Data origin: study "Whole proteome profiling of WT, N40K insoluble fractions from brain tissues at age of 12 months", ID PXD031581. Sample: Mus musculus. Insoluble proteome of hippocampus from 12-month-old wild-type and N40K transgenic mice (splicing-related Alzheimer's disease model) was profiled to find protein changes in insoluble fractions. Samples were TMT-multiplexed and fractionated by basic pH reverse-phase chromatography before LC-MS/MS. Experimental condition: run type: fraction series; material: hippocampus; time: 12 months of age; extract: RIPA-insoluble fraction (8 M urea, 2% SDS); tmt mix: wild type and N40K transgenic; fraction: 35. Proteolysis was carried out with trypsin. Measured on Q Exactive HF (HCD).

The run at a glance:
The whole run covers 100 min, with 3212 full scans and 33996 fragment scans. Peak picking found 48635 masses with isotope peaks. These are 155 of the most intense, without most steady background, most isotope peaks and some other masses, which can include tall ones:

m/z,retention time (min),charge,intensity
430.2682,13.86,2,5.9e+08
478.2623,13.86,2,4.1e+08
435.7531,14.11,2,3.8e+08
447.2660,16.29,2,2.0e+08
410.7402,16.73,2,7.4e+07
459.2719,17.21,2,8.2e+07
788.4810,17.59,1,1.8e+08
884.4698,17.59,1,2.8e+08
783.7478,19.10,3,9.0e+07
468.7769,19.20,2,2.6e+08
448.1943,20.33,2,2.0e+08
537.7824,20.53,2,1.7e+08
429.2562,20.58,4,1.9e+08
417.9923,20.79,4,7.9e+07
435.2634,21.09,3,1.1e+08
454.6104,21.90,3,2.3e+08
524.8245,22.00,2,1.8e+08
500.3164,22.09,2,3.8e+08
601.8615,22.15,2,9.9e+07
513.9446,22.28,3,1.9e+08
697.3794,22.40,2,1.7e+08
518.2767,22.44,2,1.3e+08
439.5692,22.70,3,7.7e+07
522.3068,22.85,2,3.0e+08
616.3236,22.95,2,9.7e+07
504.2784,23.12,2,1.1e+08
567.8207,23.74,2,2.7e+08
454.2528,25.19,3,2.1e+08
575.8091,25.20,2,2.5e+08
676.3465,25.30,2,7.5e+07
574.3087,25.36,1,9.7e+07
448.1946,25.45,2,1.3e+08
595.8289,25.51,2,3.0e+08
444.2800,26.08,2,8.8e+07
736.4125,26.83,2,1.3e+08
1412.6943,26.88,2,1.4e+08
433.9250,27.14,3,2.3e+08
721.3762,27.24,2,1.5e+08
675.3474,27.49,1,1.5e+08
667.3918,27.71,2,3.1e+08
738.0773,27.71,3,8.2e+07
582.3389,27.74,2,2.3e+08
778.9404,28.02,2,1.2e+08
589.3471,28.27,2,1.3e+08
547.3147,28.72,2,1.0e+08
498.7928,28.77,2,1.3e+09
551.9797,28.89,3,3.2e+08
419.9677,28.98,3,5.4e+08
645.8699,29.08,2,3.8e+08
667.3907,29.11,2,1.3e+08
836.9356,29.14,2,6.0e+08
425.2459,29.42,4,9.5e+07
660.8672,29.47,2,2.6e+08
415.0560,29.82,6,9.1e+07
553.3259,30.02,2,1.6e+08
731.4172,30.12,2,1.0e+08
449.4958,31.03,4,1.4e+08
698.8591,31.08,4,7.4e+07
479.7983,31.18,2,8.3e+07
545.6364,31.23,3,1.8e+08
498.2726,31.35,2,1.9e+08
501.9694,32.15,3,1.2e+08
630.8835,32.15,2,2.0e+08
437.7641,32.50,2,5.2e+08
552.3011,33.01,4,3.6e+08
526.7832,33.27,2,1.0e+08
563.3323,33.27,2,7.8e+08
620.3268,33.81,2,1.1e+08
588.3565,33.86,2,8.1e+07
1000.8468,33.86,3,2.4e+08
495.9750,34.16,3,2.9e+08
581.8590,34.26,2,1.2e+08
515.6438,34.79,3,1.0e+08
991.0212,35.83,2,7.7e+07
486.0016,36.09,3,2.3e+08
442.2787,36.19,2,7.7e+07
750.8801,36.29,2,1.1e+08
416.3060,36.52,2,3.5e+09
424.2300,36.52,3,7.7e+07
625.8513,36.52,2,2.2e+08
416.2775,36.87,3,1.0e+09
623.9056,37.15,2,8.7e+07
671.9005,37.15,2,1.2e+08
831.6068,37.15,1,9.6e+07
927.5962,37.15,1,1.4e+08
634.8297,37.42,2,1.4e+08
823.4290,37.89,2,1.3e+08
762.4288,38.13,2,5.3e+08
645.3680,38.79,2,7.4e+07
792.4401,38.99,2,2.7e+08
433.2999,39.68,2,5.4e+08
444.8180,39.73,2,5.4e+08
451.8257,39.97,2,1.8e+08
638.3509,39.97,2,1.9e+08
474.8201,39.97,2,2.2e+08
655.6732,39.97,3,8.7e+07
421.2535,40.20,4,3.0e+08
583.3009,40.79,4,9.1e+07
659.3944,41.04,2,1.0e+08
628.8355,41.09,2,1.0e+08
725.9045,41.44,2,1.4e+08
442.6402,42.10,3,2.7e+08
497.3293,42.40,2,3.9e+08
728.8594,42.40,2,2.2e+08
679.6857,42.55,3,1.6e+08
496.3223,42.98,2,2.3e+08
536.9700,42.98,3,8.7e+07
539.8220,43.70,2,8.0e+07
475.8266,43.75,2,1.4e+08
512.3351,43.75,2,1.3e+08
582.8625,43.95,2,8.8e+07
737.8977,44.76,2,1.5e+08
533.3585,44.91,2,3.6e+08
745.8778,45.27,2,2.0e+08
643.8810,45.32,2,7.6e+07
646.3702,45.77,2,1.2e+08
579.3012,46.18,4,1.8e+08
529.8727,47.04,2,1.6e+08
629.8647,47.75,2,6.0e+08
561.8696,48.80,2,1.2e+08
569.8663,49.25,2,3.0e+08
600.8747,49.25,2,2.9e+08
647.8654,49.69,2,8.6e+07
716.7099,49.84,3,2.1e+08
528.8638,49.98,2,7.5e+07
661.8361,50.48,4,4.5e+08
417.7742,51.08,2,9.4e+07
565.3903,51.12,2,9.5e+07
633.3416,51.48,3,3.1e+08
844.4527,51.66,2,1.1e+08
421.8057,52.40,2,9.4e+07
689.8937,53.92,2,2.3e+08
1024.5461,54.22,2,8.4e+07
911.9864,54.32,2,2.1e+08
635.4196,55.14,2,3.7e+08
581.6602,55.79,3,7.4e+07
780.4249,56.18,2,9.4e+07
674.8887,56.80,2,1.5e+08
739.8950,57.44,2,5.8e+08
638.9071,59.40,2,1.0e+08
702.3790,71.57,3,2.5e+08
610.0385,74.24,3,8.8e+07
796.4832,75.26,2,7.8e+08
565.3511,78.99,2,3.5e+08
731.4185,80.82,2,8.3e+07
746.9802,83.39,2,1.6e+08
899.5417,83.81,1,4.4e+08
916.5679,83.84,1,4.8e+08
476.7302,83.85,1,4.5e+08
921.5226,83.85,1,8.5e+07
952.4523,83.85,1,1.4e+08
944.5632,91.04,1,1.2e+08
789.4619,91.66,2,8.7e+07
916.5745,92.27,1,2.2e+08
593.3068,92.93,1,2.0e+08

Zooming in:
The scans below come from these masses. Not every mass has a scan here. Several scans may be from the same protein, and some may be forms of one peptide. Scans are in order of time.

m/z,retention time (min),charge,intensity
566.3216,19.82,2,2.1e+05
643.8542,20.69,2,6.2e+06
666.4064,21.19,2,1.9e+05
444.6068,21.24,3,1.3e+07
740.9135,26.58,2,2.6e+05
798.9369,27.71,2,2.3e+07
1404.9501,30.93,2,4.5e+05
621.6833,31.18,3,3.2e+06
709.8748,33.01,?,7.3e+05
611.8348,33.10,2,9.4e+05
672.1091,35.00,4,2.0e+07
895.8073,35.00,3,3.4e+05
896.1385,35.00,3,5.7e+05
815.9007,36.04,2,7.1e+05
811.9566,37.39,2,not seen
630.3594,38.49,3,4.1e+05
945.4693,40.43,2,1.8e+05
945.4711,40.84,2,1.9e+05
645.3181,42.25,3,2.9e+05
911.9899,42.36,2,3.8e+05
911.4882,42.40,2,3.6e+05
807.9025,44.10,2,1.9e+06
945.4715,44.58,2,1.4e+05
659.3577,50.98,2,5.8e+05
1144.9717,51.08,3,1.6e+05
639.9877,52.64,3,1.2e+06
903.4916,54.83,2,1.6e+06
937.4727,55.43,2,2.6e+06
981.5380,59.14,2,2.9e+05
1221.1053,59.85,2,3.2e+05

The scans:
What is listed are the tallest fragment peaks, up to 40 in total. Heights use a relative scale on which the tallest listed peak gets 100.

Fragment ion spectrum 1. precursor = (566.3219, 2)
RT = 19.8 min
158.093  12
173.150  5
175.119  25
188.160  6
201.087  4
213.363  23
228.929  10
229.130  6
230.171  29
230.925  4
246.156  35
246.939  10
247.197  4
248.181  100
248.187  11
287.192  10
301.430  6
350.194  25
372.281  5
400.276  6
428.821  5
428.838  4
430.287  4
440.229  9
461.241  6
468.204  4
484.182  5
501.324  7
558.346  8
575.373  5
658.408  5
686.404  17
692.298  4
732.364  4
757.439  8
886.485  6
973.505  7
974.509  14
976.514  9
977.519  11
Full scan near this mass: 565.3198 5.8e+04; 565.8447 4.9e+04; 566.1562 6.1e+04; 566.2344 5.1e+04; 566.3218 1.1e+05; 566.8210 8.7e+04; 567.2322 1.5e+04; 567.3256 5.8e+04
Candidate: [TMT6plex]-GLTGQAEAR - high, 99%
Labelled peaks: y1+ = 175.12 | y2+ = 246.16 | y7+ = 732.36 | b1+ = 287.19 | b2+ = 400.28 | b3+ = 501.32 | b4+ = 558.35 | b5+ = 686.40 | b6+ = 757.44 | b7+ = 886.49 | y1-NH3+ = 158.09 | y2-NH3+ = 229.13 | a2+ = 372.28 | a5+ = 658.41 | intact tag = 230.17

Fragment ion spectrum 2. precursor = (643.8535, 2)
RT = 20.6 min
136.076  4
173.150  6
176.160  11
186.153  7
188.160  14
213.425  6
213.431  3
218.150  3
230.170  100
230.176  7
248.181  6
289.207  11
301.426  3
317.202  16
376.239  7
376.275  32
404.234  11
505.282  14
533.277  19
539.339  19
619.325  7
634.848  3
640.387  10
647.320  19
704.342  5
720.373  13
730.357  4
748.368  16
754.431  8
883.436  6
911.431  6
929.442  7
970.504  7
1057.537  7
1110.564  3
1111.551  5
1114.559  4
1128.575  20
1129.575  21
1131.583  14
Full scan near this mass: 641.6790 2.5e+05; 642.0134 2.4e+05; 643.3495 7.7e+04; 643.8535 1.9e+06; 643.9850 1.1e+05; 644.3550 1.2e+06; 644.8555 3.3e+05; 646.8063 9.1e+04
Candidate: [TMT6plex]-SSENTYK[TMT6plex] - high, 99%
Labelled peaks: y1+ = 376.28 | y2+ = 539.34 | y3+ = 640.39 | y4+ = 754.43 | y6+ = 970.50 | b1+ = 317.20 | b2+ = 404.23 | b3+ = 533.28 | b4+ = 647.32 | b5+ = 748.37 | b6+ = 911.43 | b5-H2O+ = 730.36 | a1+ = 289.21 | a2+ = 376.24 | a3+ = 505.28 | a4+ = 619.33 | a5+ = 720.37 | a6+ = 883.44 | precursor-H2O++ = 634.85 | imm. Y = 136.08 | intact tag = 230.17

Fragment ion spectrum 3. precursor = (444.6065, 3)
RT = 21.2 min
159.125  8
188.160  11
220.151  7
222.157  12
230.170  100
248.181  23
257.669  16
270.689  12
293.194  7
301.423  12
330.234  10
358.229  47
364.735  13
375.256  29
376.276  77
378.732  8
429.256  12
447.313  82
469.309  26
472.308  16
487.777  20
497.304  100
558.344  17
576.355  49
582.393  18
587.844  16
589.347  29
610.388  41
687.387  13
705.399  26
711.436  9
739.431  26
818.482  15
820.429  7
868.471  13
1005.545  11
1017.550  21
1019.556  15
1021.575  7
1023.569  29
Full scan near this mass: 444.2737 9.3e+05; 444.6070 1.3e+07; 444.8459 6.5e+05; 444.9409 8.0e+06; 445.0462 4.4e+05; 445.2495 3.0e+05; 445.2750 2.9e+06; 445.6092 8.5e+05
Candidate: [TMT6plex]-QRLEEAK[TMT6plex] - high, 99%
Labelled peaks: y1+ = 376.28 | y2+ = 447.31 | y3+ = 576.36 | y4+ = 705.40 | y5+ = 818.48 | b1+ = 358.23 | b2++ = 257.67 | b4++ = 378.73 | y3-H2O+ = 558.34 | y4-H2O+ = 687.39 | b2-NH3+ = 497.30 | b3-NH3+ = 610.39 | b4-NH3+ = 739.43 | b5-NH3+ = 868.47 | a1+ = 330.23 | intact tag = 230.17

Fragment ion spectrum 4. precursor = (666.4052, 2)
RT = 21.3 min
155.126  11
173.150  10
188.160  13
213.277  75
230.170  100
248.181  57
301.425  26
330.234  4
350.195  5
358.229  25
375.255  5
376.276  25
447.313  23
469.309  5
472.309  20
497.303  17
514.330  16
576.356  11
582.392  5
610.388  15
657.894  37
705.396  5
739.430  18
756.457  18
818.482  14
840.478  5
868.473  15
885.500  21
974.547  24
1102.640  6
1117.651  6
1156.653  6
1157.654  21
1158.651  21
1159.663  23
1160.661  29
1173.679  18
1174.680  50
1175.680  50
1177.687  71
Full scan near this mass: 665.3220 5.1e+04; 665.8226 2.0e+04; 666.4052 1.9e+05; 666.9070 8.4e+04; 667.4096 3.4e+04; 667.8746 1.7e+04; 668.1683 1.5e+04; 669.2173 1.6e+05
The same neutral mass as scan 3, at another charge and at about the same time. Shared peaks include that scan's b1+, y1+, y2+, y3+, y4+ and y5+.
Candidate: [TMT6plex]-QRLEEAK[TMT6plex] - high, 99%
Labelled peaks: y1+ = 376.28 | y2+ = 447.31 | y3+ = 576.36 | y4+ = 705.40 | y5+ = 818.48 | b1+ = 358.23 | b2+ = 514.33 | b4+ = 756.46 | b5+ = 885.50 | b2-NH3+ = 497.30 | b3-NH3+ = 610.39 | b4-NH3+ = 739.43 | b5-NH3+ = 868.47 | a1+ = 330.23 | precursor-NH3++ = 657.89 | intact tag = 230.17

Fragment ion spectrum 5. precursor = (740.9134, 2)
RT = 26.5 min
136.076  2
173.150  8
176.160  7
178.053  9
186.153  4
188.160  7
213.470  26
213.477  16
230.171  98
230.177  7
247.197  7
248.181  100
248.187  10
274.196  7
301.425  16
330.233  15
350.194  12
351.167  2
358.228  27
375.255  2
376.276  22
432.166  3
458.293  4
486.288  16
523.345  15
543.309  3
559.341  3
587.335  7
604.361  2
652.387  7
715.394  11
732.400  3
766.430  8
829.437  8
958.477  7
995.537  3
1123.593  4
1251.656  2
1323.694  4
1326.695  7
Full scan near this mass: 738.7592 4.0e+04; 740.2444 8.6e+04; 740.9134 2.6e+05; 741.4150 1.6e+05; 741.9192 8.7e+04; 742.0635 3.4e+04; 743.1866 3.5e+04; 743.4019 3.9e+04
Candidate: [TMT6plex]-QQTQNEFK[TMT6plex] - high, 99%
Labelled peaks: y1+ = 376.28 | y2+ = 523.35 | y3+ = 652.39 | y4+ = 766.43 | y6+ = 995.54 | y7+ = 1123.59 | b1+ = 358.23 | b2+ = 486.29 | b3+ = 587.34 | b4+ = 715.39 | b5+ = 829.44 | b6+ = 958.48 | a1+ = 330.23 | a2+ = 458.29 | a3+ = 559.34 | precursor-NH3++ = 732.40 | intact tag = 230.17

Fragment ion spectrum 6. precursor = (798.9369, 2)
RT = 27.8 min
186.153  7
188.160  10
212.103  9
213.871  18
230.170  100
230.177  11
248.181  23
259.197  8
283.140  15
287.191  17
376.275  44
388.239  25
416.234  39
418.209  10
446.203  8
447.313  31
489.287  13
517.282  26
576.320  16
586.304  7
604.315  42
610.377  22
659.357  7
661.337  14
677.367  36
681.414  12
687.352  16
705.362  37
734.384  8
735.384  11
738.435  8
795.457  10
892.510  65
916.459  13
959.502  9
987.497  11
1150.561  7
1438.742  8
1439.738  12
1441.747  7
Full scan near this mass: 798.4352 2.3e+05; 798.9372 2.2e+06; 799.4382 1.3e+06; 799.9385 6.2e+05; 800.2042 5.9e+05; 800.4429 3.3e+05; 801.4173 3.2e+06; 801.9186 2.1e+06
Candidate: [TMT6plex]-GETSTPGGAYAK[TMT6plex] - high, 99%
Labelled peaks: y1+ = 376.28 | y2+ = 447.31 | y3+ = 610.38 | y4+ = 681.41 | y5+ = 738.44 | y6+ = 795.46 | y7+ = 892.51 | b1+ = 287.19 | b2+ = 416.23 | b3+ = 517.28 | b4+ = 604.32 | b5+ = 705.36 | b8+ = 916.46 | b9+ = 987.50 | b10+ = 1150.56 | b4-H2O+ = 586.30 | b5-H2O+ = 687.35 | a1+ = 259.20 | a2+ = 388.24 | a3+ = 489.29 | a4+ = 576.32 | a5+ = 677.37 | a9+ = 959.50 | int. PGG = 212.10 | int. PGGA = 283.14 | int. PGGAY = 446.20 | intact tag = 230.17

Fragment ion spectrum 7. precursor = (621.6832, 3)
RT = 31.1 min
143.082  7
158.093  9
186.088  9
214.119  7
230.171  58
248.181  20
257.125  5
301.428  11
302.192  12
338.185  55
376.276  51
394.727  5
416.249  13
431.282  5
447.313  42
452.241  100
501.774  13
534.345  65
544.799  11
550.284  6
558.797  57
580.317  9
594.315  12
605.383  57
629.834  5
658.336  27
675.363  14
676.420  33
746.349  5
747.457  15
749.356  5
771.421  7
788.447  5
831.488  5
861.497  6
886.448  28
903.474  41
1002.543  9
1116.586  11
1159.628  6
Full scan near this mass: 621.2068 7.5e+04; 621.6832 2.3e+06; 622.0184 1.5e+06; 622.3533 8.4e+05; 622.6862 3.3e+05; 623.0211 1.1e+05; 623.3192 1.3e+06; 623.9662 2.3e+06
Candidate: [TMT6plex]-SRSDIDVNAAASAK[TMT6plex] - high, 99%
Labelled peaks: y1+ = 376.28 | y2+ = 447.31 | y3+ = 534.35 | y4+ = 605.38 | y5+ = 676.42 | y6+ = 747.46 | y7+ = 861.50 | b4+ = 675.36 | b4++ = 338.19 | b5+ = 788.45 | b5++ = 394.73 | b6+ = 903.47 | b6++ = 452.24 | b7+ = 1002.54 | b7++ = 501.77 | b8+ = 1116.59 | b8++ = 558.80 | b9++ = 594.32 | b10++ = 629.83 | b4-NH3+ = 658.34 | b5-NH3+ = 771.42 | b6-NH3+ = 886.45 | b8-NH3++ = 550.28 | int. AA = 143.08 | int. NA-CO = 158.09 | int. NA = 186.09 | int. VN = 214.12 | int. NAA = 257.13 | intact tag = 230.17

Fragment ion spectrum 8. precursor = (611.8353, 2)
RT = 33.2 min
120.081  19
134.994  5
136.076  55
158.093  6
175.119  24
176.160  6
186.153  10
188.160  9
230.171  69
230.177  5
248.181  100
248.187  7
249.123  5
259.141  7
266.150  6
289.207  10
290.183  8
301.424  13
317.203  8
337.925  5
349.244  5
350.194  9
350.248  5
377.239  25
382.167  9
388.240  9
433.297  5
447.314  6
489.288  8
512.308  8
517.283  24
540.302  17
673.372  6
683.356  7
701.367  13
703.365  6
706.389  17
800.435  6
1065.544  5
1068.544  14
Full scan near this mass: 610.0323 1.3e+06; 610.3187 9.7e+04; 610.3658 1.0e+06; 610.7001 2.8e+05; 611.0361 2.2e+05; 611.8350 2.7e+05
Candidate: [TMT6plex]-SAEPSVFTR - high, 99%
Labelled peaks: y1+ = 175.12 | y6+ = 706.39 | b1+ = 317.20 | b2+ = 388.24 | b3+ = 517.28 | b5+ = 701.37 | b6+ = 800.44 | y1-NH3+ = 158.09 | y2-NH3+ = 259.14 | b5-H2O+ = 683.36 | a1+ = 289.21 | a3+ = 489.29 | a5+ = 673.37 | imm. F = 120.08 | intact tag = 230.17

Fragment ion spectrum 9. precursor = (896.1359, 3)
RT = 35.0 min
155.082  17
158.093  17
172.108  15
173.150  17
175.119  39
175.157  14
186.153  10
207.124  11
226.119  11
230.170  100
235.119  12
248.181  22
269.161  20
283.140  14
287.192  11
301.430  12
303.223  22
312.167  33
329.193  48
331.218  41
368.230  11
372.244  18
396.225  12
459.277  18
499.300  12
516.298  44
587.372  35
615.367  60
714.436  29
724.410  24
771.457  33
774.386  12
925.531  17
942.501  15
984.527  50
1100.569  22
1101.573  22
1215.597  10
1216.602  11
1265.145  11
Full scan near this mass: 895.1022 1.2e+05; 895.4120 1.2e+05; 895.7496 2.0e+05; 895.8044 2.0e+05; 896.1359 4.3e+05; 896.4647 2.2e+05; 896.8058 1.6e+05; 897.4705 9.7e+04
Candidate: [TMT6plex]-TQGVVGPGPHEEQ[Deamidated]RPYPQGLPGR - medium, 70%; [TMT6plex]-TQGVVGPGPHEEQRPYPQGLPGR via the M+1 peak - very low, 20%
Labelled peaks for the first candidate: y1+ = 175.12 | y3+ = 329.19 | y5+ = 499.30 | y7+ = 724.41 | y9+ = 984.53 | b1+ = 331.22 | b2+ = 459.28 | b3+ = 516.30 | b4+ = 615.37 | b5+ = 714.44 | b6+ = 771.46 | b8+ = 925.53 | y1-NH3+ = 158.09 | y3-NH3+ = 312.17 | a1+ = 303.22 | a4+ = 587.37 | int. GP = 155.08 | int. PH-CO = 207.12 | int. PQ = 226.12 | int. PH = 235.12 | int. PQG = 283.14 | int. PQGL = 396.23 | intact tag = 230.17

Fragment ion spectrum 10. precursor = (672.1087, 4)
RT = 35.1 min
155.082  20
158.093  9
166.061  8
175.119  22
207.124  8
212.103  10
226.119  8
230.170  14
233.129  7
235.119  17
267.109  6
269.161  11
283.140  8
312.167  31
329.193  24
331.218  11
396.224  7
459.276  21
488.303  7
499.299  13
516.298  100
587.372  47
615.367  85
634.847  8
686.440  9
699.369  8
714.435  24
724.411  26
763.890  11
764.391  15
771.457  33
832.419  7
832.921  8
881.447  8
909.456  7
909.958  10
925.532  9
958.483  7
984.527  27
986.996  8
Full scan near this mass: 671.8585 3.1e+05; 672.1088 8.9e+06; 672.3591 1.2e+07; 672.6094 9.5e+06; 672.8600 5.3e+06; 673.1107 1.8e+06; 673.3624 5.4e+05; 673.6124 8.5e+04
Candidate: [TMT6plex]-TQGVVGPGPHEEQRPYPQGLPGR - high, 99%
Labelled peaks: y1+ = 175.12 | y3+ = 329.19 | y5+ = 499.30 | y7+ = 724.41 | y9+ = 984.53 | y11++ = 634.85 | y12++ = 699.37 | y13++ = 763.89 | y14++ = 832.42 | y16++ = 909.46 | b1+ = 331.22 | b2+ = 459.28 | b3+ = 516.30 | b4+ = 615.37 | b5+ = 714.44 | b6+ = 771.46 | b8+ = 925.53 | y1-NH3+ = 158.09 | y3-NH3+ = 312.17 | b13-H2O++ = 764.39 | a3+ = 488.30 | a4+ = 587.37 | a5+ = 686.44 | int. GP = 155.08 | int. PH-CO = 207.12 | int. GPG = 212.10 | int. PQ = 226.12 | int. PH = 235.12 | int. HE = 267.11 | int. PQG = 283.14 | int. PQGL = 396.22 | intact tag = 230.17 | y14++ 13C = 832.92 | y16++ 13C = 909.96

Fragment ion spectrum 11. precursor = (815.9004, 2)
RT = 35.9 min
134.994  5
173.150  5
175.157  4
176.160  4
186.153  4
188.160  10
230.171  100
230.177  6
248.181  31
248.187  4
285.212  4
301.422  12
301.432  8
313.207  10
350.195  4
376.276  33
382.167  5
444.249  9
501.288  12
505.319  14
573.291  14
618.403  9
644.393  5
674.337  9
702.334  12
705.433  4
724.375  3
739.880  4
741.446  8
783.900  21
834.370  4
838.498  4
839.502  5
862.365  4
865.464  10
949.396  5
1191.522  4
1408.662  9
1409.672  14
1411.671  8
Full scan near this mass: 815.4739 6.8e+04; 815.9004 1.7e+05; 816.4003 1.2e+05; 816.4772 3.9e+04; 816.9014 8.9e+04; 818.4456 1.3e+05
Candidate: [TMT6plex]-M[Oxidation]MEEC[Carbamidomethyl]SLEK[TMT6plex] - medium, 70%; [TMT6plex]-MM[Oxidation]EEC[Carbamidomethyl]SLEK[TMT6plex] - very low, 30%
Labelled peaks for the first candidate: y1+ = 376.28 | y2+ = 505.32 | y3+ = 618.40 | y4+ = 705.43 | y5+ = 865.46 | b2-CH4SO+ = 444.25 | b3-CH4SO+ = 573.29 | b4-CH4SO+ = 702.33 | b5-CH4SO+ = 862.37 | b6-CH4SO+ = 949.40 | b8-CH4SO+ = 1191.52 | precursor-CH4SO++ = 783.90 | intact tag = 230.17

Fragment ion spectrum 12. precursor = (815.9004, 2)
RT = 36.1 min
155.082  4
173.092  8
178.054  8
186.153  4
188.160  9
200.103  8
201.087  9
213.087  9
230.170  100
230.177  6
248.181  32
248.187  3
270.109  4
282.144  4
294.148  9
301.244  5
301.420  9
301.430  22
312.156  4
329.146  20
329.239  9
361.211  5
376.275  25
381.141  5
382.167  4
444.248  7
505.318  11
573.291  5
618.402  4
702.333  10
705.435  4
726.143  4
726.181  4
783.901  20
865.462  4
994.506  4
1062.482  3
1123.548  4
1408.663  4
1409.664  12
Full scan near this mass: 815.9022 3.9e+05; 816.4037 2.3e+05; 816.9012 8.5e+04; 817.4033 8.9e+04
Candidate: [TMT6plex]-MM[Oxidation]EEC[Carbamidomethyl]SLEK[TMT6plex] - fairly high, 85%
Labelled peaks: y1+ = 376.28 | y2+ = 505.32 | y3+ = 618.40 | y4+ = 705.44 | y5+ = 865.46 | y6+ = 994.51 | y7+ = 1123.55 | b1+ = 361.21 | b2-CH4SO+ = 444.25 | b3-CH4SO+ = 573.29 | b4-CH4SO+ = 702.33 | b7-CH4SO+ = 1062.48 | precursor-CH4SO++ = 783.90 | intact tag = 230.17

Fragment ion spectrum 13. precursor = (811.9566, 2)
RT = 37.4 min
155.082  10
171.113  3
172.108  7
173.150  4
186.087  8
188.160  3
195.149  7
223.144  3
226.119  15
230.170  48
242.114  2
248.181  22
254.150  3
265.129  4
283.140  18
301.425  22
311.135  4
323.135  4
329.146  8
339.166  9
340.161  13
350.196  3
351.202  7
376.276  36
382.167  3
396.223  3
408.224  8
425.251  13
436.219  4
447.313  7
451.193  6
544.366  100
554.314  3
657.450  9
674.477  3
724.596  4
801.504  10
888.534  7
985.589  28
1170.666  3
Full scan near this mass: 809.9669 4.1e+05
Candidate: GPQGLGQPSGSLPAK[TMT6plex] - high, 99%
Labelled peaks: y1+ = 376.28 | y2+ = 447.31 | y3+ = 544.37 | y4+ = 657.45 | y6+ = 801.50 | y7+ = 888.53 | y8+ = 985.59 | y10+ = 1170.67 | b2+ = 155.08 | b3+ = 283.14 | b4+ = 340.16 | b3-H2O+ = 265.13 | b4-NH3+ = 323.14 | b5-NH3+ = 436.22 | int. GL = 171.11 | int. QG = 186.09 | int. PQ = 226.12 | int. PSG = 242.11 | int. PSGS = 329.15 | int. PQGL = 396.22 | intact tag = 230.17

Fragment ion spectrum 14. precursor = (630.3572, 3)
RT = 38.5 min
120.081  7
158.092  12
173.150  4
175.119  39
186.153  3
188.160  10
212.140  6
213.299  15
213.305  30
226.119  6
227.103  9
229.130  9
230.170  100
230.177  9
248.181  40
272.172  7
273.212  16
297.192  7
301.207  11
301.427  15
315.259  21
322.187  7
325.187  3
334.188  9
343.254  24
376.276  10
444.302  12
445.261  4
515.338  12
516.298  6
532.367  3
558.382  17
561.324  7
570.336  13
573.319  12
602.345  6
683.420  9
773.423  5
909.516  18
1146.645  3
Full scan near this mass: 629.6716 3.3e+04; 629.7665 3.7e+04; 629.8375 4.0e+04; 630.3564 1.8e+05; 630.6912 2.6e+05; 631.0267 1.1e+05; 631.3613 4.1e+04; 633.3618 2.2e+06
Candidate: [TMT6plex]-ASGAGGPPRPELPAGVAR - fairly high, 90%
Labelled peaks: y1+ = 175.12 | y6+ = 570.34 | y7+ = 683.42 | y9+ = 909.52 | b1+ = 301.21 | b3+ = 445.26 | b4+ = 516.30 | b5+ = 573.32 | y1-NH3+ = 158.09 | y2-NH3+ = 229.13 | a1+ = 273.21 | int. PAG = 226.12 | int. PAGV = 325.19 | intact tag = 230.17

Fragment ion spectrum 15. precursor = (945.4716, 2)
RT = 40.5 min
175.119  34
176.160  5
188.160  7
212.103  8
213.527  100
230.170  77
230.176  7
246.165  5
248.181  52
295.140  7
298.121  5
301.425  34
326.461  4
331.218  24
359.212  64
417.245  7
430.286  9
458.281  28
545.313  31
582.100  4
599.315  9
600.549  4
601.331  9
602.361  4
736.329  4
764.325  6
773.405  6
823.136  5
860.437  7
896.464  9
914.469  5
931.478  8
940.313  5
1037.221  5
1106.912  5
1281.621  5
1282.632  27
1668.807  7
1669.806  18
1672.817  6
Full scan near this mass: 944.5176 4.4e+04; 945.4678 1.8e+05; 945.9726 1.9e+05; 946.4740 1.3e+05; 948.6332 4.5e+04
Candidate: [TMT6plex]-EVSPMSAPNM[Oxidation]PSIER - high, 99%
Labelled peaks: y1+ = 175.12 | y3+ = 417.25 | y5+ = 601.33 | b1+ = 359.21 | b2+ = 458.28 | b3+ = 545.31 | b5+ = 773.41 | b6+ = 860.44 | b7+ = 931.48 | y12-CH4SO+ = 1281.62 | a1+ = 331.22 | a2+ = 430.29 | intact tag = 230.17

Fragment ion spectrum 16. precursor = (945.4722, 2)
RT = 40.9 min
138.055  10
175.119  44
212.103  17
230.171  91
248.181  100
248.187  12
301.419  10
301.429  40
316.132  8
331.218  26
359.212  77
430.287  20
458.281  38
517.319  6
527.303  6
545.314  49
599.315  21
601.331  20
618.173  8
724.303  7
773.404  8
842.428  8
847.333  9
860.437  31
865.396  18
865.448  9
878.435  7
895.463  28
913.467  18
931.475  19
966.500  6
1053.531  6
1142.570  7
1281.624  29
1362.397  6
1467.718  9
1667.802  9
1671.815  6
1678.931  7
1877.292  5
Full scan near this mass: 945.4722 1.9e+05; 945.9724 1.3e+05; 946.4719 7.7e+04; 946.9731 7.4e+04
Same precursor as scan 15 and at about the same time. Recurring here: that scan's b1+, b2+, b3+, b5+, b6+, b7+, y1+ and y5+.
Candidate: [TMT6plex]-EVSPMSAPNM[Oxidation]PSIER - high, 99%
Labelled peaks: y1+ = 175.12 | y5+ = 601.33 | b1+ = 359.21 | b2+ = 458.28 | b3+ = 545.31 | b5+ = 773.40 | b6+ = 860.44 | b7+ = 931.48 | b9+ = 1142.57 | y8-CH4SO+ = 895.46 | y9-CH4SO+ = 966.50 | y10-CH4SO+ = 1053.53 | y12-CH4SO+ = 1281.62 | y14-CH4SO+ = 1467.72 | b3-H2O+ = 527.30 | b6-H2O+ = 842.43 | b7-H2O+ = 913.47 | a1+ = 331.22 | a2+ = 430.29 | a3+ = 517.32 | int. PN = 212.10 | int. SPM = 316.13 | intact tag = 230.17

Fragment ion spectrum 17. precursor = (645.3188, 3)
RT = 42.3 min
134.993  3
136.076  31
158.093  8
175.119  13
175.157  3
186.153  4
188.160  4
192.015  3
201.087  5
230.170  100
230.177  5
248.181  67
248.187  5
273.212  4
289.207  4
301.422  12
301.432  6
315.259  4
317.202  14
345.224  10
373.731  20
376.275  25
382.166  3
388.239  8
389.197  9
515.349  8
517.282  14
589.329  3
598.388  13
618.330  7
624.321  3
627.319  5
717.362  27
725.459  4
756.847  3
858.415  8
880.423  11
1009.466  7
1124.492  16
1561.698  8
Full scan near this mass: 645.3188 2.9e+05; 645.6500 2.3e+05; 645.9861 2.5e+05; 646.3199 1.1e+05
Candidate: [TMT6plex]-SAEEAYEDM[Oxidation]MRK[TMT6plex] - low, 55%; [TMT6plex]-SAEEAYEDMM[Oxidation]RK[TMT6plex] - low, 45%
Labelled peaks for the first candidate: y1+ = 376.28 | b1+ = 317.20 | b2+ = 388.24 | b3+ = 517.28 | b5+ = 717.36 | b6+ = 880.42 | b7+ = 1009.47 | b8+ = 1124.49 | y2-NH3+ = 515.35 | a1+ = 289.21 | imm. Y = 136.08 | intact tag = 230.17

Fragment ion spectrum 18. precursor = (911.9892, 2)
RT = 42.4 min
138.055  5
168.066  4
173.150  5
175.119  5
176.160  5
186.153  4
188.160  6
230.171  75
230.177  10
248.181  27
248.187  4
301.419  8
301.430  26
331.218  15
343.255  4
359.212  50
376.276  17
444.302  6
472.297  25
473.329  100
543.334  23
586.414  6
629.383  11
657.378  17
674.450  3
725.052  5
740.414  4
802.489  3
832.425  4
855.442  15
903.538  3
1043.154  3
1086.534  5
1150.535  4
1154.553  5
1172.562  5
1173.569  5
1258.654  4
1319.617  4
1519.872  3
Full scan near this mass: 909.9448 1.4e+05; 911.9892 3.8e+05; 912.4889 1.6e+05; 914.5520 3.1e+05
Candidate: [TMT6plex]-ELANM[Oxidation]DTESIPK[TMT6plex] via the M+1 peak - high, 99%
Labelled peaks: y1+ = 376.28 | y2+ = 473.33 | y3+ = 586.41 | y5+ = 802.49 | y6+ = 903.54 | b1+ = 359.21 | b2+ = 472.30 | b3+ = 543.33 | b4+ = 657.38 | b5-CH4SO+ = 740.41 | b6-CH4SO+ = 855.44 | b9-CH4SO+ = 1172.56 | a1+ = 331.22 | a2+ = 444.30 | a4+ = 629.38 | intact tag = 230.17 | b9-CH4SO+ 13C = 1173.57

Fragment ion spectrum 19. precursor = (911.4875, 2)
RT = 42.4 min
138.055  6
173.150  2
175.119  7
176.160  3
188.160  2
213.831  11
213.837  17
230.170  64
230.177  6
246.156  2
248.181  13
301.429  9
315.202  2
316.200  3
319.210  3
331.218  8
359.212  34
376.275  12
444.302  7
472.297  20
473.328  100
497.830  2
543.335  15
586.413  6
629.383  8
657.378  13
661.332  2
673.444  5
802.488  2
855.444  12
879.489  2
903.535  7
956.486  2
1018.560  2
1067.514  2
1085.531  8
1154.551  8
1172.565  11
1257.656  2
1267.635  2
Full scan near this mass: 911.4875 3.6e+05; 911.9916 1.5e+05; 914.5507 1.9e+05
Candidate: [TMT6plex]-ELANM[Oxidation]DTESIPK[TMT6plex] - high, 99%
Labelled peaks: y1+ = 376.28 | y2+ = 473.33 | y3+ = 586.41 | y4+ = 673.44 | y5+ = 802.49 | y6+ = 903.54 | y7+ = 1018.56 | b1+ = 359.21 | b2+ = 472.30 | b3+ = 543.34 | b4+ = 657.38 | b6-CH4SO+ = 855.44 | b7-CH4SO+ = 956.49 | b8-CH4SO+ = 1085.53 | b9-CH4SO+ = 1172.57 | a1+ = 331.22 | a2+ = 444.30 | a4+ = 629.38 | precursor-CH4SO++ = 879.49 | intact tag = 230.17

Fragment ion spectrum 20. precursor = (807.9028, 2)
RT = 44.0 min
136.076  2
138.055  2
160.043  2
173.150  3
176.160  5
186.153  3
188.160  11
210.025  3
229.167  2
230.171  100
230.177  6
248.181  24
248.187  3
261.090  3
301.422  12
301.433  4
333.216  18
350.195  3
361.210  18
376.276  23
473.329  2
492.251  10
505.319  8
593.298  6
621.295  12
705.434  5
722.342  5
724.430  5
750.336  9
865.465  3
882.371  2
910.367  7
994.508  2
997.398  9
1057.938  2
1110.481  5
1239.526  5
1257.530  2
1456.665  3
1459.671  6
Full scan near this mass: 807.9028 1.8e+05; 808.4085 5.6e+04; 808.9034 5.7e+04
Compared with scan 12, the neutral mass is about 16.00 Da lighter. The peaks in common include that scan's b1+, y1+, y2+, y4+, y5+ and y6+.
Candidate: [TMT6plex]-MMEEC[Carbamidomethyl]SLEK[TMT6plex] - high, 99%
Labelled peaks: y1+ = 376.28 | y2+ = 505.32 | y4+ = 705.43 | y5+ = 865.47 | y6+ = 994.51 | b1+ = 361.21 | b2+ = 492.25 | b3+ = 621.30 | b4+ = 750.34 | b5+ = 910.37 | b6+ = 997.40 | b7+ = 1110.48 | b8+ = 1239.53 | a1+ = 333.22 | a3+ = 593.30 | a4+ = 722.34 | a5+ = 882.37 | intact tag = 230.17

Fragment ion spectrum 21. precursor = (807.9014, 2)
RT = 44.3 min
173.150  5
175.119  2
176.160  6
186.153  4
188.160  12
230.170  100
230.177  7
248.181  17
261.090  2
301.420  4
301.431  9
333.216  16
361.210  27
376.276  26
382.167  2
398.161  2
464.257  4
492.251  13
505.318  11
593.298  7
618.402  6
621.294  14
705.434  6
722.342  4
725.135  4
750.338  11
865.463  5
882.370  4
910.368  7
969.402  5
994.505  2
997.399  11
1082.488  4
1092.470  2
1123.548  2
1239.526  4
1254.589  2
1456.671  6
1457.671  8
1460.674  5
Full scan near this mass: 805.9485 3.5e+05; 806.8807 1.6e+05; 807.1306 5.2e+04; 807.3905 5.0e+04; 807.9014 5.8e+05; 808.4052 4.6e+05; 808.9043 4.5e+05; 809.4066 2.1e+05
Same precursor as scan 20 and at about the same time. The peaks in common include scan 20's b5+, b6+, b8+, y1+, y2+, y4+, y5+ and y6+.
Candidate: [TMT6plex]-MMEEC[Carbamidomethyl]SLEK[TMT6plex] - high, 99%
Labelled peaks: y1+ = 376.28 | y2+ = 505.32 | y3+ = 618.40 | y4+ = 705.43 | y5+ = 865.46 | y6+ = 994.51 | y7+ = 1123.55 | y8+ = 1254.59 | b1+ = 361.21 | b2+ = 492.25 | b3+ = 621.29 | b4+ = 750.34 | b5+ = 910.37 | b6+ = 997.40 | b8+ = 1239.53 | b7-H2O+ = 1092.47 | a1+ = 333.22 | a2+ = 464.26 | a3+ = 593.30 | a4+ = 722.34 | a5+ = 882.37 | a6+ = 969.40 | int. ME = 261.09 | intact tag = 230.17

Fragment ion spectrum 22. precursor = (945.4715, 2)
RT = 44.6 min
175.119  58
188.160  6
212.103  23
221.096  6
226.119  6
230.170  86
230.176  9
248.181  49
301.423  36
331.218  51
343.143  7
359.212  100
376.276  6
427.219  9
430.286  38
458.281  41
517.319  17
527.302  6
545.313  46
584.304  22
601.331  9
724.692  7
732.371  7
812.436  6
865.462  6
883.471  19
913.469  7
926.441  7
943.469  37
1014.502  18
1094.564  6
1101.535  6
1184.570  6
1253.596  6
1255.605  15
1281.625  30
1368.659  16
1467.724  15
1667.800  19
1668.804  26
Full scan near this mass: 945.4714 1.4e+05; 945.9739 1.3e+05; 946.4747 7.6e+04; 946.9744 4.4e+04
The same precursor as scan 15, but 4 min later. A modification may sit on another residue here, which would move the fragments between the two sites. Recurring here: that scan's b1+, b2+, b3+, y1+ and y5+.
Candidate: [TMT6plex]-EVSPM[Oxidation]SAPNMPSIER - high, 99%
Labelled peaks: y1+ = 175.12 | y5+ = 601.33 | y6+ = 732.37 | y8+ = 943.47 | y9+ = 1014.50 | y10+ = 1101.54 | b1+ = 359.21 | b2+ = 458.28 | b3+ = 545.31 | y5-NH3+ = 584.30 | y8-NH3+ = 926.44 | y11-CH4SO+ = 1184.57 | y12-CH4SO+ = 1281.63 | y14-CH4SO+ = 1467.72 | b3-H2O+ = 527.30 | b6-CH4SO+ = 812.44 | b7-CH4SO+ = 883.47 | b9-CH4SO+ = 1094.56 | b11-H2O+ = 1368.66 | a1+ = 331.22 | a2+ = 430.29 | a3+ = 517.32 | precursor-CH4SO++ = 913.47 | int. PN = 212.10 | int. PNM = 343.14 | int. PSIE = 427.22 | intact tag = 230.17

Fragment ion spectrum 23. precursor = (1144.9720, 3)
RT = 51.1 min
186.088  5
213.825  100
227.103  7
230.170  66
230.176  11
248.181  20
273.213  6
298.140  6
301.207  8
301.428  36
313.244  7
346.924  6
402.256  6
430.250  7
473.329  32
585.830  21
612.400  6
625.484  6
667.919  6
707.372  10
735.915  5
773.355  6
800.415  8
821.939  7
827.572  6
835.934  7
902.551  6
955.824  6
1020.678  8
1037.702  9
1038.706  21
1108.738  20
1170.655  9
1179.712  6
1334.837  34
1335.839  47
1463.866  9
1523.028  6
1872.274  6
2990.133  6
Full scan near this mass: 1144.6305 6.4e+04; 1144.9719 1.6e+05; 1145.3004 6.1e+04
Candidate: [TMT6plex]-AENK[TMT6plex]PGDENANAAEVEPEAPLVVRPK[TMT6plex] via the M+1 peak - low, 60%; [TMT6plex]-AENK[TMT6plex]PGDENAN[Deamidated]AAEVEPEAPLVVRPK[TMT6plex] - very low, 25%
Labelled peaks for the first candidate: y2+ = 473.33 | y5+ = 827.57 | y7+ = 1037.70 | y8+ = 1108.74 | y10+ = 1334.84 | y10++ = 667.92 | y11+ = 1463.87 | b1+ = 301.21 | b2+ = 430.25 | b7+ = 1170.66 | b7++ = 585.83 | b9++ = 707.37 | y3-NH3+ = 612.40 | y7-NH3+ = 1020.68 | a1+ = 273.21 | a2+ = 402.26 | int. PEA = 298.14 | intact tag = 230.17 | y7+ 13C = 1038.71 | y10+ 13C = 1335.84

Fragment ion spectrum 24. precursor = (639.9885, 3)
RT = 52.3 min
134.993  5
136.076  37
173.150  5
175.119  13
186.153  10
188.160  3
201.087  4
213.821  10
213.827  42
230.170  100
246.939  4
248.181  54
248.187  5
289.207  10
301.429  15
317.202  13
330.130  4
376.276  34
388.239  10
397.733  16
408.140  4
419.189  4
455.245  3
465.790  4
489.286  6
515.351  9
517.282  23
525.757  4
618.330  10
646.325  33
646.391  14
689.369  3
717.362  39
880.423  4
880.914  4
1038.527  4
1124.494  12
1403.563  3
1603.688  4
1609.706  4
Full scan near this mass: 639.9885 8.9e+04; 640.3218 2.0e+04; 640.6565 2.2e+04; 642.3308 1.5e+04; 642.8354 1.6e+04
Candidate: [TMT6plex]-SAEEAYEDMMRK[TMT6plex] - high, 99%
Labelled peaks: y1+ = 376.28 | y4++ = 397.73 | y5++ = 455.25 | y6+ = 1038.53 | b1+ = 317.20 | b2+ = 388.24 | b3+ = 517.28 | b4+ = 646.33 | b5+ = 717.36 | b6+ = 880.42 | b8+ = 1124.49 | y2-NH3+ = 515.35 | y3-NH3+ = 646.39 | a1+ = 289.21 | a3+ = 489.29 | a4+ = 618.33 | a5+ = 689.37 | int. AE = 201.09 | int. AEE = 330.13 | int. YED = 408.14 | int. MMR = 419.19 | imm. Y = 136.08 | intact tag = 230.17

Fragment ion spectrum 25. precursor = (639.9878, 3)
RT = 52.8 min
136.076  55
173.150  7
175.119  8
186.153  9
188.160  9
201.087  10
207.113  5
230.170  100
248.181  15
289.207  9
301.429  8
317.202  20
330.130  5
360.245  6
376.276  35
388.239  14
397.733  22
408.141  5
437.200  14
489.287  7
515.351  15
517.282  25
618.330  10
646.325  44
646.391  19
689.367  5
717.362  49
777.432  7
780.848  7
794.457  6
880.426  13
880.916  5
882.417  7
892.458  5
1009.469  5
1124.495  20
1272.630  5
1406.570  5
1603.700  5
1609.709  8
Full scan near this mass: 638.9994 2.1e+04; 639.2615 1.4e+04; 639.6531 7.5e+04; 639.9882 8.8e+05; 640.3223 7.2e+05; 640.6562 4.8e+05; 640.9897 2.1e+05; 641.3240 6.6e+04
Same precursor as scan 24. The peaks in common include scan 24's b2+, b3+, b4+, b5+, b6+, b8+, y1+ and y4++.
Candidate: [TMT6plex]-SAEEAYEDMMRK[TMT6plex] - high, 99%
Labelled peaks: y1+ = 376.28 | y4+ = 794.46 | y4++ = 397.73 | y8+ = 1272.63 | b1+ = 317.20 | b2+ = 388.24 | b3+ = 517.28 | b4+ = 646.33 | b5+ = 717.36 | b6+ = 880.43 | b7+ = 1009.47 | b8+ = 1124.50 | y2-NH3+ = 515.35 | y3-NH3+ = 646.39 | y4-NH3+ = 777.43 | y5-NH3+ = 892.46 | a1+ = 289.21 | a2+ = 360.25 | a3+ = 489.29 | a4+ = 618.33 | a5+ = 689.37 | int. AE = 201.09 | int. AEE = 330.13 | int. YED = 408.14 | imm. Y = 136.08 | intact tag = 230.17

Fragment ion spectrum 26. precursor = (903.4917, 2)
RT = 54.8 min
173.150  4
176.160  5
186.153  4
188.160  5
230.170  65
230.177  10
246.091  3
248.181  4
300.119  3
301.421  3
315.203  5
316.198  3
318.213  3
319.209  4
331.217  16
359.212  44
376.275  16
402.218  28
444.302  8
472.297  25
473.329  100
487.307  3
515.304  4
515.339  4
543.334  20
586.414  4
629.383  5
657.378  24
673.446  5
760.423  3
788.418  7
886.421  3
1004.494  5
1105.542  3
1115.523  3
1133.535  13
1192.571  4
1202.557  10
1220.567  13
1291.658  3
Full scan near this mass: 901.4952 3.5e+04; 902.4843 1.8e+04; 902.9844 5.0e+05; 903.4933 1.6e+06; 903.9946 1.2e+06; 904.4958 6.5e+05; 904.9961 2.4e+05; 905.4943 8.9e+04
Against scan 19, the neutral mass is about 15.99 Da lighter. Shared peaks include that scan's b1+, b2+, b3+, b4+, y1+, y2+, y3+ and y4+.
Candidate: [TMT6plex]-ELANMDTESIPK[TMT6plex] - high, 99%
Labelled peaks: y1+ = 376.28 | y2+ = 473.33 | y3+ = 586.41 | y4+ = 673.45 | b1+ = 359.21 | b2+ = 472.30 | b3+ = 543.33 | b4+ = 657.38 | b5+ = 788.42 | b7+ = 1004.49 | b8+ = 1133.54 | b9+ = 1220.57 | b6-NH3+ = 886.42 | b8-H2O+ = 1115.52 | b9-H2O+ = 1202.56 | a1+ = 331.22 | a2+ = 444.30 | a3+ = 515.34 | a4+ = 629.38 | a5+ = 760.42 | a8+ = 1105.54 | a9+ = 1192.57 | int. NM = 246.09 | intact tag = 230.17

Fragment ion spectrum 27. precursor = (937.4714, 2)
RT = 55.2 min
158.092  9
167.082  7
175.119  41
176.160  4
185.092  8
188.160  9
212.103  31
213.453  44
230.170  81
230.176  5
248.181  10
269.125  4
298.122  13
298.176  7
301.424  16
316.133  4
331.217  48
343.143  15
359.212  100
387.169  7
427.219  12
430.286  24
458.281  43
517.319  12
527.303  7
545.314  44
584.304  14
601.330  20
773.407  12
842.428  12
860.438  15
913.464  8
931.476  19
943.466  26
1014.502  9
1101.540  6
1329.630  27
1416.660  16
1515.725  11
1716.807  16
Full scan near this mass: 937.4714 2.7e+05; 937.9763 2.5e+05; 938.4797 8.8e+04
Relative to scan 22, the neutral mass is about 16.00 Da lighter. Recurring here: that scan's b1+, b2+, b3+, y1+, y5+, y8+, y9+ and y10+.
Candidate: [TMT6plex]-EVSPMSAPNMPSIER - high, 99%
Labelled peaks: y1+ = 175.12 | y5+ = 601.33 | y8+ = 943.47 | y9+ = 1014.50 | y10+ = 1101.54 | y12+ = 1329.63 | y13+ = 1416.66 | y14+ = 1515.73 | b1+ = 359.21 | b2+ = 458.28 | b3+ = 545.31 | b5+ = 773.41 | b6+ = 860.44 | b7+ = 931.48 | y1-NH3+ = 158.09 | y5-NH3+ = 584.30 | b3-H2O+ = 527.30 | b6-H2O+ = 842.43 | b7-H2O+ = 913.46 | a1+ = 331.22 | a2+ = 430.29 | a3+ = 517.32 | int. SP-H2O = 167.08 | int. SP = 185.09 | int. PN = 212.10 | int. SPM-H2O = 298.12 | int. PSI = 298.18 | int. SPM = 316.13 | int. PNM = 343.14 | int. PMSA = 387.17 | int. PSIE = 427.22 | intact tag = 230.17

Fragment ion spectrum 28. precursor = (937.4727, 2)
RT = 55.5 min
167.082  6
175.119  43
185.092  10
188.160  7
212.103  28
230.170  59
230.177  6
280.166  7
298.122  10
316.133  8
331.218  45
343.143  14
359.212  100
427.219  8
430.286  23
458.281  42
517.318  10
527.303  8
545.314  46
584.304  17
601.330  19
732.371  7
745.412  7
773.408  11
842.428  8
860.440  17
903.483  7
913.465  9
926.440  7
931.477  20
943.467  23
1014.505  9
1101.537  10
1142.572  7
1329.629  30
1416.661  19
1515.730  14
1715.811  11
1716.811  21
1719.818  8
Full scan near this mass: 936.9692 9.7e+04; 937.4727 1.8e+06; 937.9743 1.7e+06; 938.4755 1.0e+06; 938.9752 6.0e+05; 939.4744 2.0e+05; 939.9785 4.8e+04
The same precursor as scan 27 and at about the same time. Recurring here: that scan's y1+, y5+, y8+, y9+, y10+, y12+, y13+ and y14+.
Candidate: [TMT6plex]-EVSPMSAPNMPSIER - high, 99%
Labelled peaks: y1+ = 175.12 | y5+ = 601.33 | y6+ = 732.37 | y8+ = 943.47 | y9+ = 1014.51 | y10+ = 1101.54 | y12+ = 1329.63 | y13+ = 1416.66 | y14+ = 1515.73 | b1+ = 359.21 | b2+ = 458.28 | b3+ = 545.31 | b5+ = 773.41 | b6+ = 860.44 | b7+ = 931.48 | b9+ = 1142.57 | y5-NH3+ = 584.30 | y8-NH3+ = 926.44 | b3-H2O+ = 527.30 | b6-H2O+ = 842.43 | b7-H2O+ = 913.47 | a1+ = 331.22 | a2+ = 430.29 | a3+ = 517.32 | a5+ = 745.41 | a7+ = 903.48 | int. SP-H2O = 167.08 | int. SP = 185.09 | int. PN = 212.10 | int. SPM-H2O = 298.12 | int. SPM = 316.13 | int. PNM = 343.14 | int. PSIE = 427.22 | intact tag = 230.17

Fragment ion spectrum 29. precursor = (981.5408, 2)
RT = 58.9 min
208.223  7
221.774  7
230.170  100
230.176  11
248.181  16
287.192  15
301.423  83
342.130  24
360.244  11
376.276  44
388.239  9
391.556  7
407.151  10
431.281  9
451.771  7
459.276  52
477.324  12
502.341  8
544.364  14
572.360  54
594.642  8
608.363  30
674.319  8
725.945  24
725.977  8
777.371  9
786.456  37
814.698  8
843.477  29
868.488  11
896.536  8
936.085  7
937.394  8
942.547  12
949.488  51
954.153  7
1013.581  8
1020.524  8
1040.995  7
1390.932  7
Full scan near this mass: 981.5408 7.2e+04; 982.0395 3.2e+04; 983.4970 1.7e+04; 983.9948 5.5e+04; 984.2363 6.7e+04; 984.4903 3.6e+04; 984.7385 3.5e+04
Candidate: [TMT6plex]-GTAIVDGVAPEDMTK[TMT6plex] - high, 99%
Labelled peaks: y1+ = 376.28 | y2+ = 477.32 | y3+ = 608.36 | y6+ = 949.49 | y7+ = 1020.52 | b1+ = 287.19 | b2+ = 388.24 | b3+ = 459.28 | b4+ = 572.36 | b6+ = 786.46 | b7+ = 843.48 | b8+ = 942.55 | b9+ = 1013.58 | a2+ = 360.24 | a3+ = 431.28 | a4+ = 544.36 | int. PED = 342.13 | intact tag = 230.17

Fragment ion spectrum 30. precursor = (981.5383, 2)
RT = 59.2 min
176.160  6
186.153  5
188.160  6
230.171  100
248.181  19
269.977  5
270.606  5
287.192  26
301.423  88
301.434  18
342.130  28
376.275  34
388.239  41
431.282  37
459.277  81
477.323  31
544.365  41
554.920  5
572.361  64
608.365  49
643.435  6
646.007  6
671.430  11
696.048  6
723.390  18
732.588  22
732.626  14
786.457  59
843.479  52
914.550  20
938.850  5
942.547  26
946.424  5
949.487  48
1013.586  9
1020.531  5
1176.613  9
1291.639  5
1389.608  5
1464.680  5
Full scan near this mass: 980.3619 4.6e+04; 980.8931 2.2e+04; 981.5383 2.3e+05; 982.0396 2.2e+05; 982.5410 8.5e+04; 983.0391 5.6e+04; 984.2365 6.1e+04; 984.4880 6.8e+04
Same precursor as scan 29 and at about the same time. Shared peaks include scan 29's b7+, b8+, b9+, y1+, y2+, y3+, y6+ and y7+.
Candidate: [TMT6plex]-GTAIVDGVAPEDMTK[TMT6plex] - high, 99%
Labelled peaks: y1+ = 376.28 | y2+ = 477.32 | y3+ = 608.37 | y4+ = 723.39 | y6+ = 949.49 | y7+ = 1020.53 | y9+ = 1176.61 | y10+ = 1291.64 | b1+ = 287.19 | b2+ = 388.24 | b3+ = 459.28 | b4+ = 572.36 | b5+ = 671.43 | b6+ = 786.46 | b7+ = 843.48 | b8+ = 942.55 | b9+ = 1013.59 | a3+ = 431.28 | a4+ = 544.37 | a5+ = 643.44 | a8+ = 914.55 | int. PED = 342.13 | intact tag = 230.17

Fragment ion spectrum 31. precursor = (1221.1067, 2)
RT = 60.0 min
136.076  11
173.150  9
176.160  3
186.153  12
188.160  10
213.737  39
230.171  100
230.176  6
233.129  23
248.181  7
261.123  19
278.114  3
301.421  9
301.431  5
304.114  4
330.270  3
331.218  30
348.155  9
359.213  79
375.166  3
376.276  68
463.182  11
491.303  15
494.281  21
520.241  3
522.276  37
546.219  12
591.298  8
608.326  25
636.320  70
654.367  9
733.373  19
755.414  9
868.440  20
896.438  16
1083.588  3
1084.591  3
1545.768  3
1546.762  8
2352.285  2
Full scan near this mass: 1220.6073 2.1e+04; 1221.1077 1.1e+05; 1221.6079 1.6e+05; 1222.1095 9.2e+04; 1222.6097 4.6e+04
Candidate: [TMT6plex]-EYNPYPYSDTINTYDK[TMT6plex] - high, 99%
Labelled peaks: y1+ = 376.28 | y2+ = 491.30 | y3+ = 654.37 | y4+ = 755.41 | y7+ = 1083.59 | y11+ = 1545.77 | b1+ = 359.21 | b2+ = 522.28 | b3+ = 636.32 | b4+ = 733.37 | b5+ = 896.44 | y8-NH3++ = 591.30 | a1+ = 331.22 | a2+ = 494.28 | a3+ = 608.33 | a5+ = 868.44 | int. PY-CO = 233.13 | int. PY = 261.12 | int. YN = 278.11 | int. SDT = 304.11 | int. PYS = 348.16 | int. YNP = 375.17 | int. PYSD = 463.18 | imm. Y = 136.08 | intact tag = 230.17 | y7+ 13C = 1084.59

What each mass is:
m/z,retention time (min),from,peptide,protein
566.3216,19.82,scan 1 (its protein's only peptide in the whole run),[TMT6plex]-GLTGQAEAR,Yod1 (rests on one peptide)
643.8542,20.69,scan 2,[TMT6plex]-SSENTYK[TMT6plex],Cacna1e
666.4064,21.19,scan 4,[TMT6plex]-QRLEEAK[TMT6plex],Bsn
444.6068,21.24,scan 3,[TMT6plex]-QRLEEAK[TMT6plex],Bsn
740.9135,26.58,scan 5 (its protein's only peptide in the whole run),[TMT6plex]-QQTQNEFK[TMT6plex],Secisbp2 (rests on one peptide)
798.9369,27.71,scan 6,[TMT6plex]-GETSTPGGAYAK[TMT6plex],Gprasp1
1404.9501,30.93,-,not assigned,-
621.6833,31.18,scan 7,[TMT6plex]-SRSDIDVNAAASAK[TMT6plex],Clasp1
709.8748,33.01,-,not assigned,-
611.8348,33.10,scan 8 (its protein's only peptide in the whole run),[TMT6plex]-SAEPSVFTR,Gria4 (rests on one peptide)
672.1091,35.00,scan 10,[TMT6plex]-TQGVVGPGPHEEQRPYPQGLPGR,Bsn
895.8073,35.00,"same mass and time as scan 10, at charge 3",[TMT6plex]-TQGVVGPGPHEEQRPYPQGLPGR,Bsn
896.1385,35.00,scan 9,[TMT6plex]-TQGVVGPGPHEEQ[Deamidated]RPYPQGLPGR (uncertain),Bsn
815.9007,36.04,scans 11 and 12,[TMT6plex]-MM[Oxidation]EEC[Carbamidomethyl]SLEK[TMT6plex],Cacna1e
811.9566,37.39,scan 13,GPQGLGQPSGSLPAK[TMT6plex],Bsn
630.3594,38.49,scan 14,[TMT6plex]-ASGAGGPPRPELPAGVAR,Bsn
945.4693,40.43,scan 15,[TMT6plex]-EVSPMSAPNM[Oxidation]PSIER,Cacna1e
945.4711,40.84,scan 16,[TMT6plex]-EVSPMSAPNM[Oxidation]PSIER,Cacna1e
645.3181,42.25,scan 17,[TMT6plex]-SAEEAYEDM[Oxidation]MRK[TMT6plex] (site uncertain),Bsn
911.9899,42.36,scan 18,[TMT6plex]-ELANM[Oxidation]DTESIPK[TMT6plex] via the M+1 peak,Gprasp1
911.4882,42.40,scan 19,[TMT6plex]-ELANM[Oxidation]DTESIPK[TMT6plex],Gprasp1
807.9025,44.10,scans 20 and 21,[TMT6plex]-MMEEC[Carbamidomethyl]SLEK[TMT6plex],Cacna1e
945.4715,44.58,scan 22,[TMT6plex]-EVSPM[Oxidation]SAPNMPSIER,Cacna1e
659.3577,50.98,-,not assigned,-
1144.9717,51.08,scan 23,[TMT6plex]-AENK[TMT6plex]PGDENANAAEVEPEAPLVVRPK[TMT6plex] via the M+1 peak (uncertain),Gprasp1
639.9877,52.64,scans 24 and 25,[TMT6plex]-SAEEAYEDMMRK[TMT6plex],Bsn
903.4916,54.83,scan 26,[TMT6plex]-ELANMDTESIPK[TMT6plex],Gprasp1
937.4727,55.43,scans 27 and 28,[TMT6plex]-EVSPMSAPNMPSIER,Cacna1e
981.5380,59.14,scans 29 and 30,[TMT6plex]-GTAIVDGVAPEDMTK[TMT6plex],Gas8
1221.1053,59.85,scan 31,[TMT6plex]-EYNPYPYSDTINTYDK[TMT6plex],Clasp1

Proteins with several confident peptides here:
- Scans 2, 11, 12, 15, 16, 20, 21, 22, 27 and 28: 3 peptides of Voltage-dependent R-type calcium channel subunit alpha-1E (Cacna1e, Q61290). These scans cover residues 735-749, 1436-1444 and 2002-2008 of its 2272 residues.
- Scans 3, 4, 9, 10, 13, 14, 17, 24 and 25: 5 peptides of Protein bassoon (Bsn, O88737). These scans cover residues 556-570, 1024-1030, 1193-1204, 1962-1984 and 2294-2311 of its 3942 residues.
- Scans 6, 18, 19, 23 and 26: 3 peptides of G-protein coupled receptor-associated sorting protein 1 (Gprasp1, Q5U4C1). These scans cover residues 14-39, 64-75 and 138-149 of its 1347 residues.
- Scans 7 and 31: 2 peptides of CLIP-associating protein 1 (Clasp1, Q80TV8). These scans cover residues 598-611 and 1260-1275 of its 1535 residues.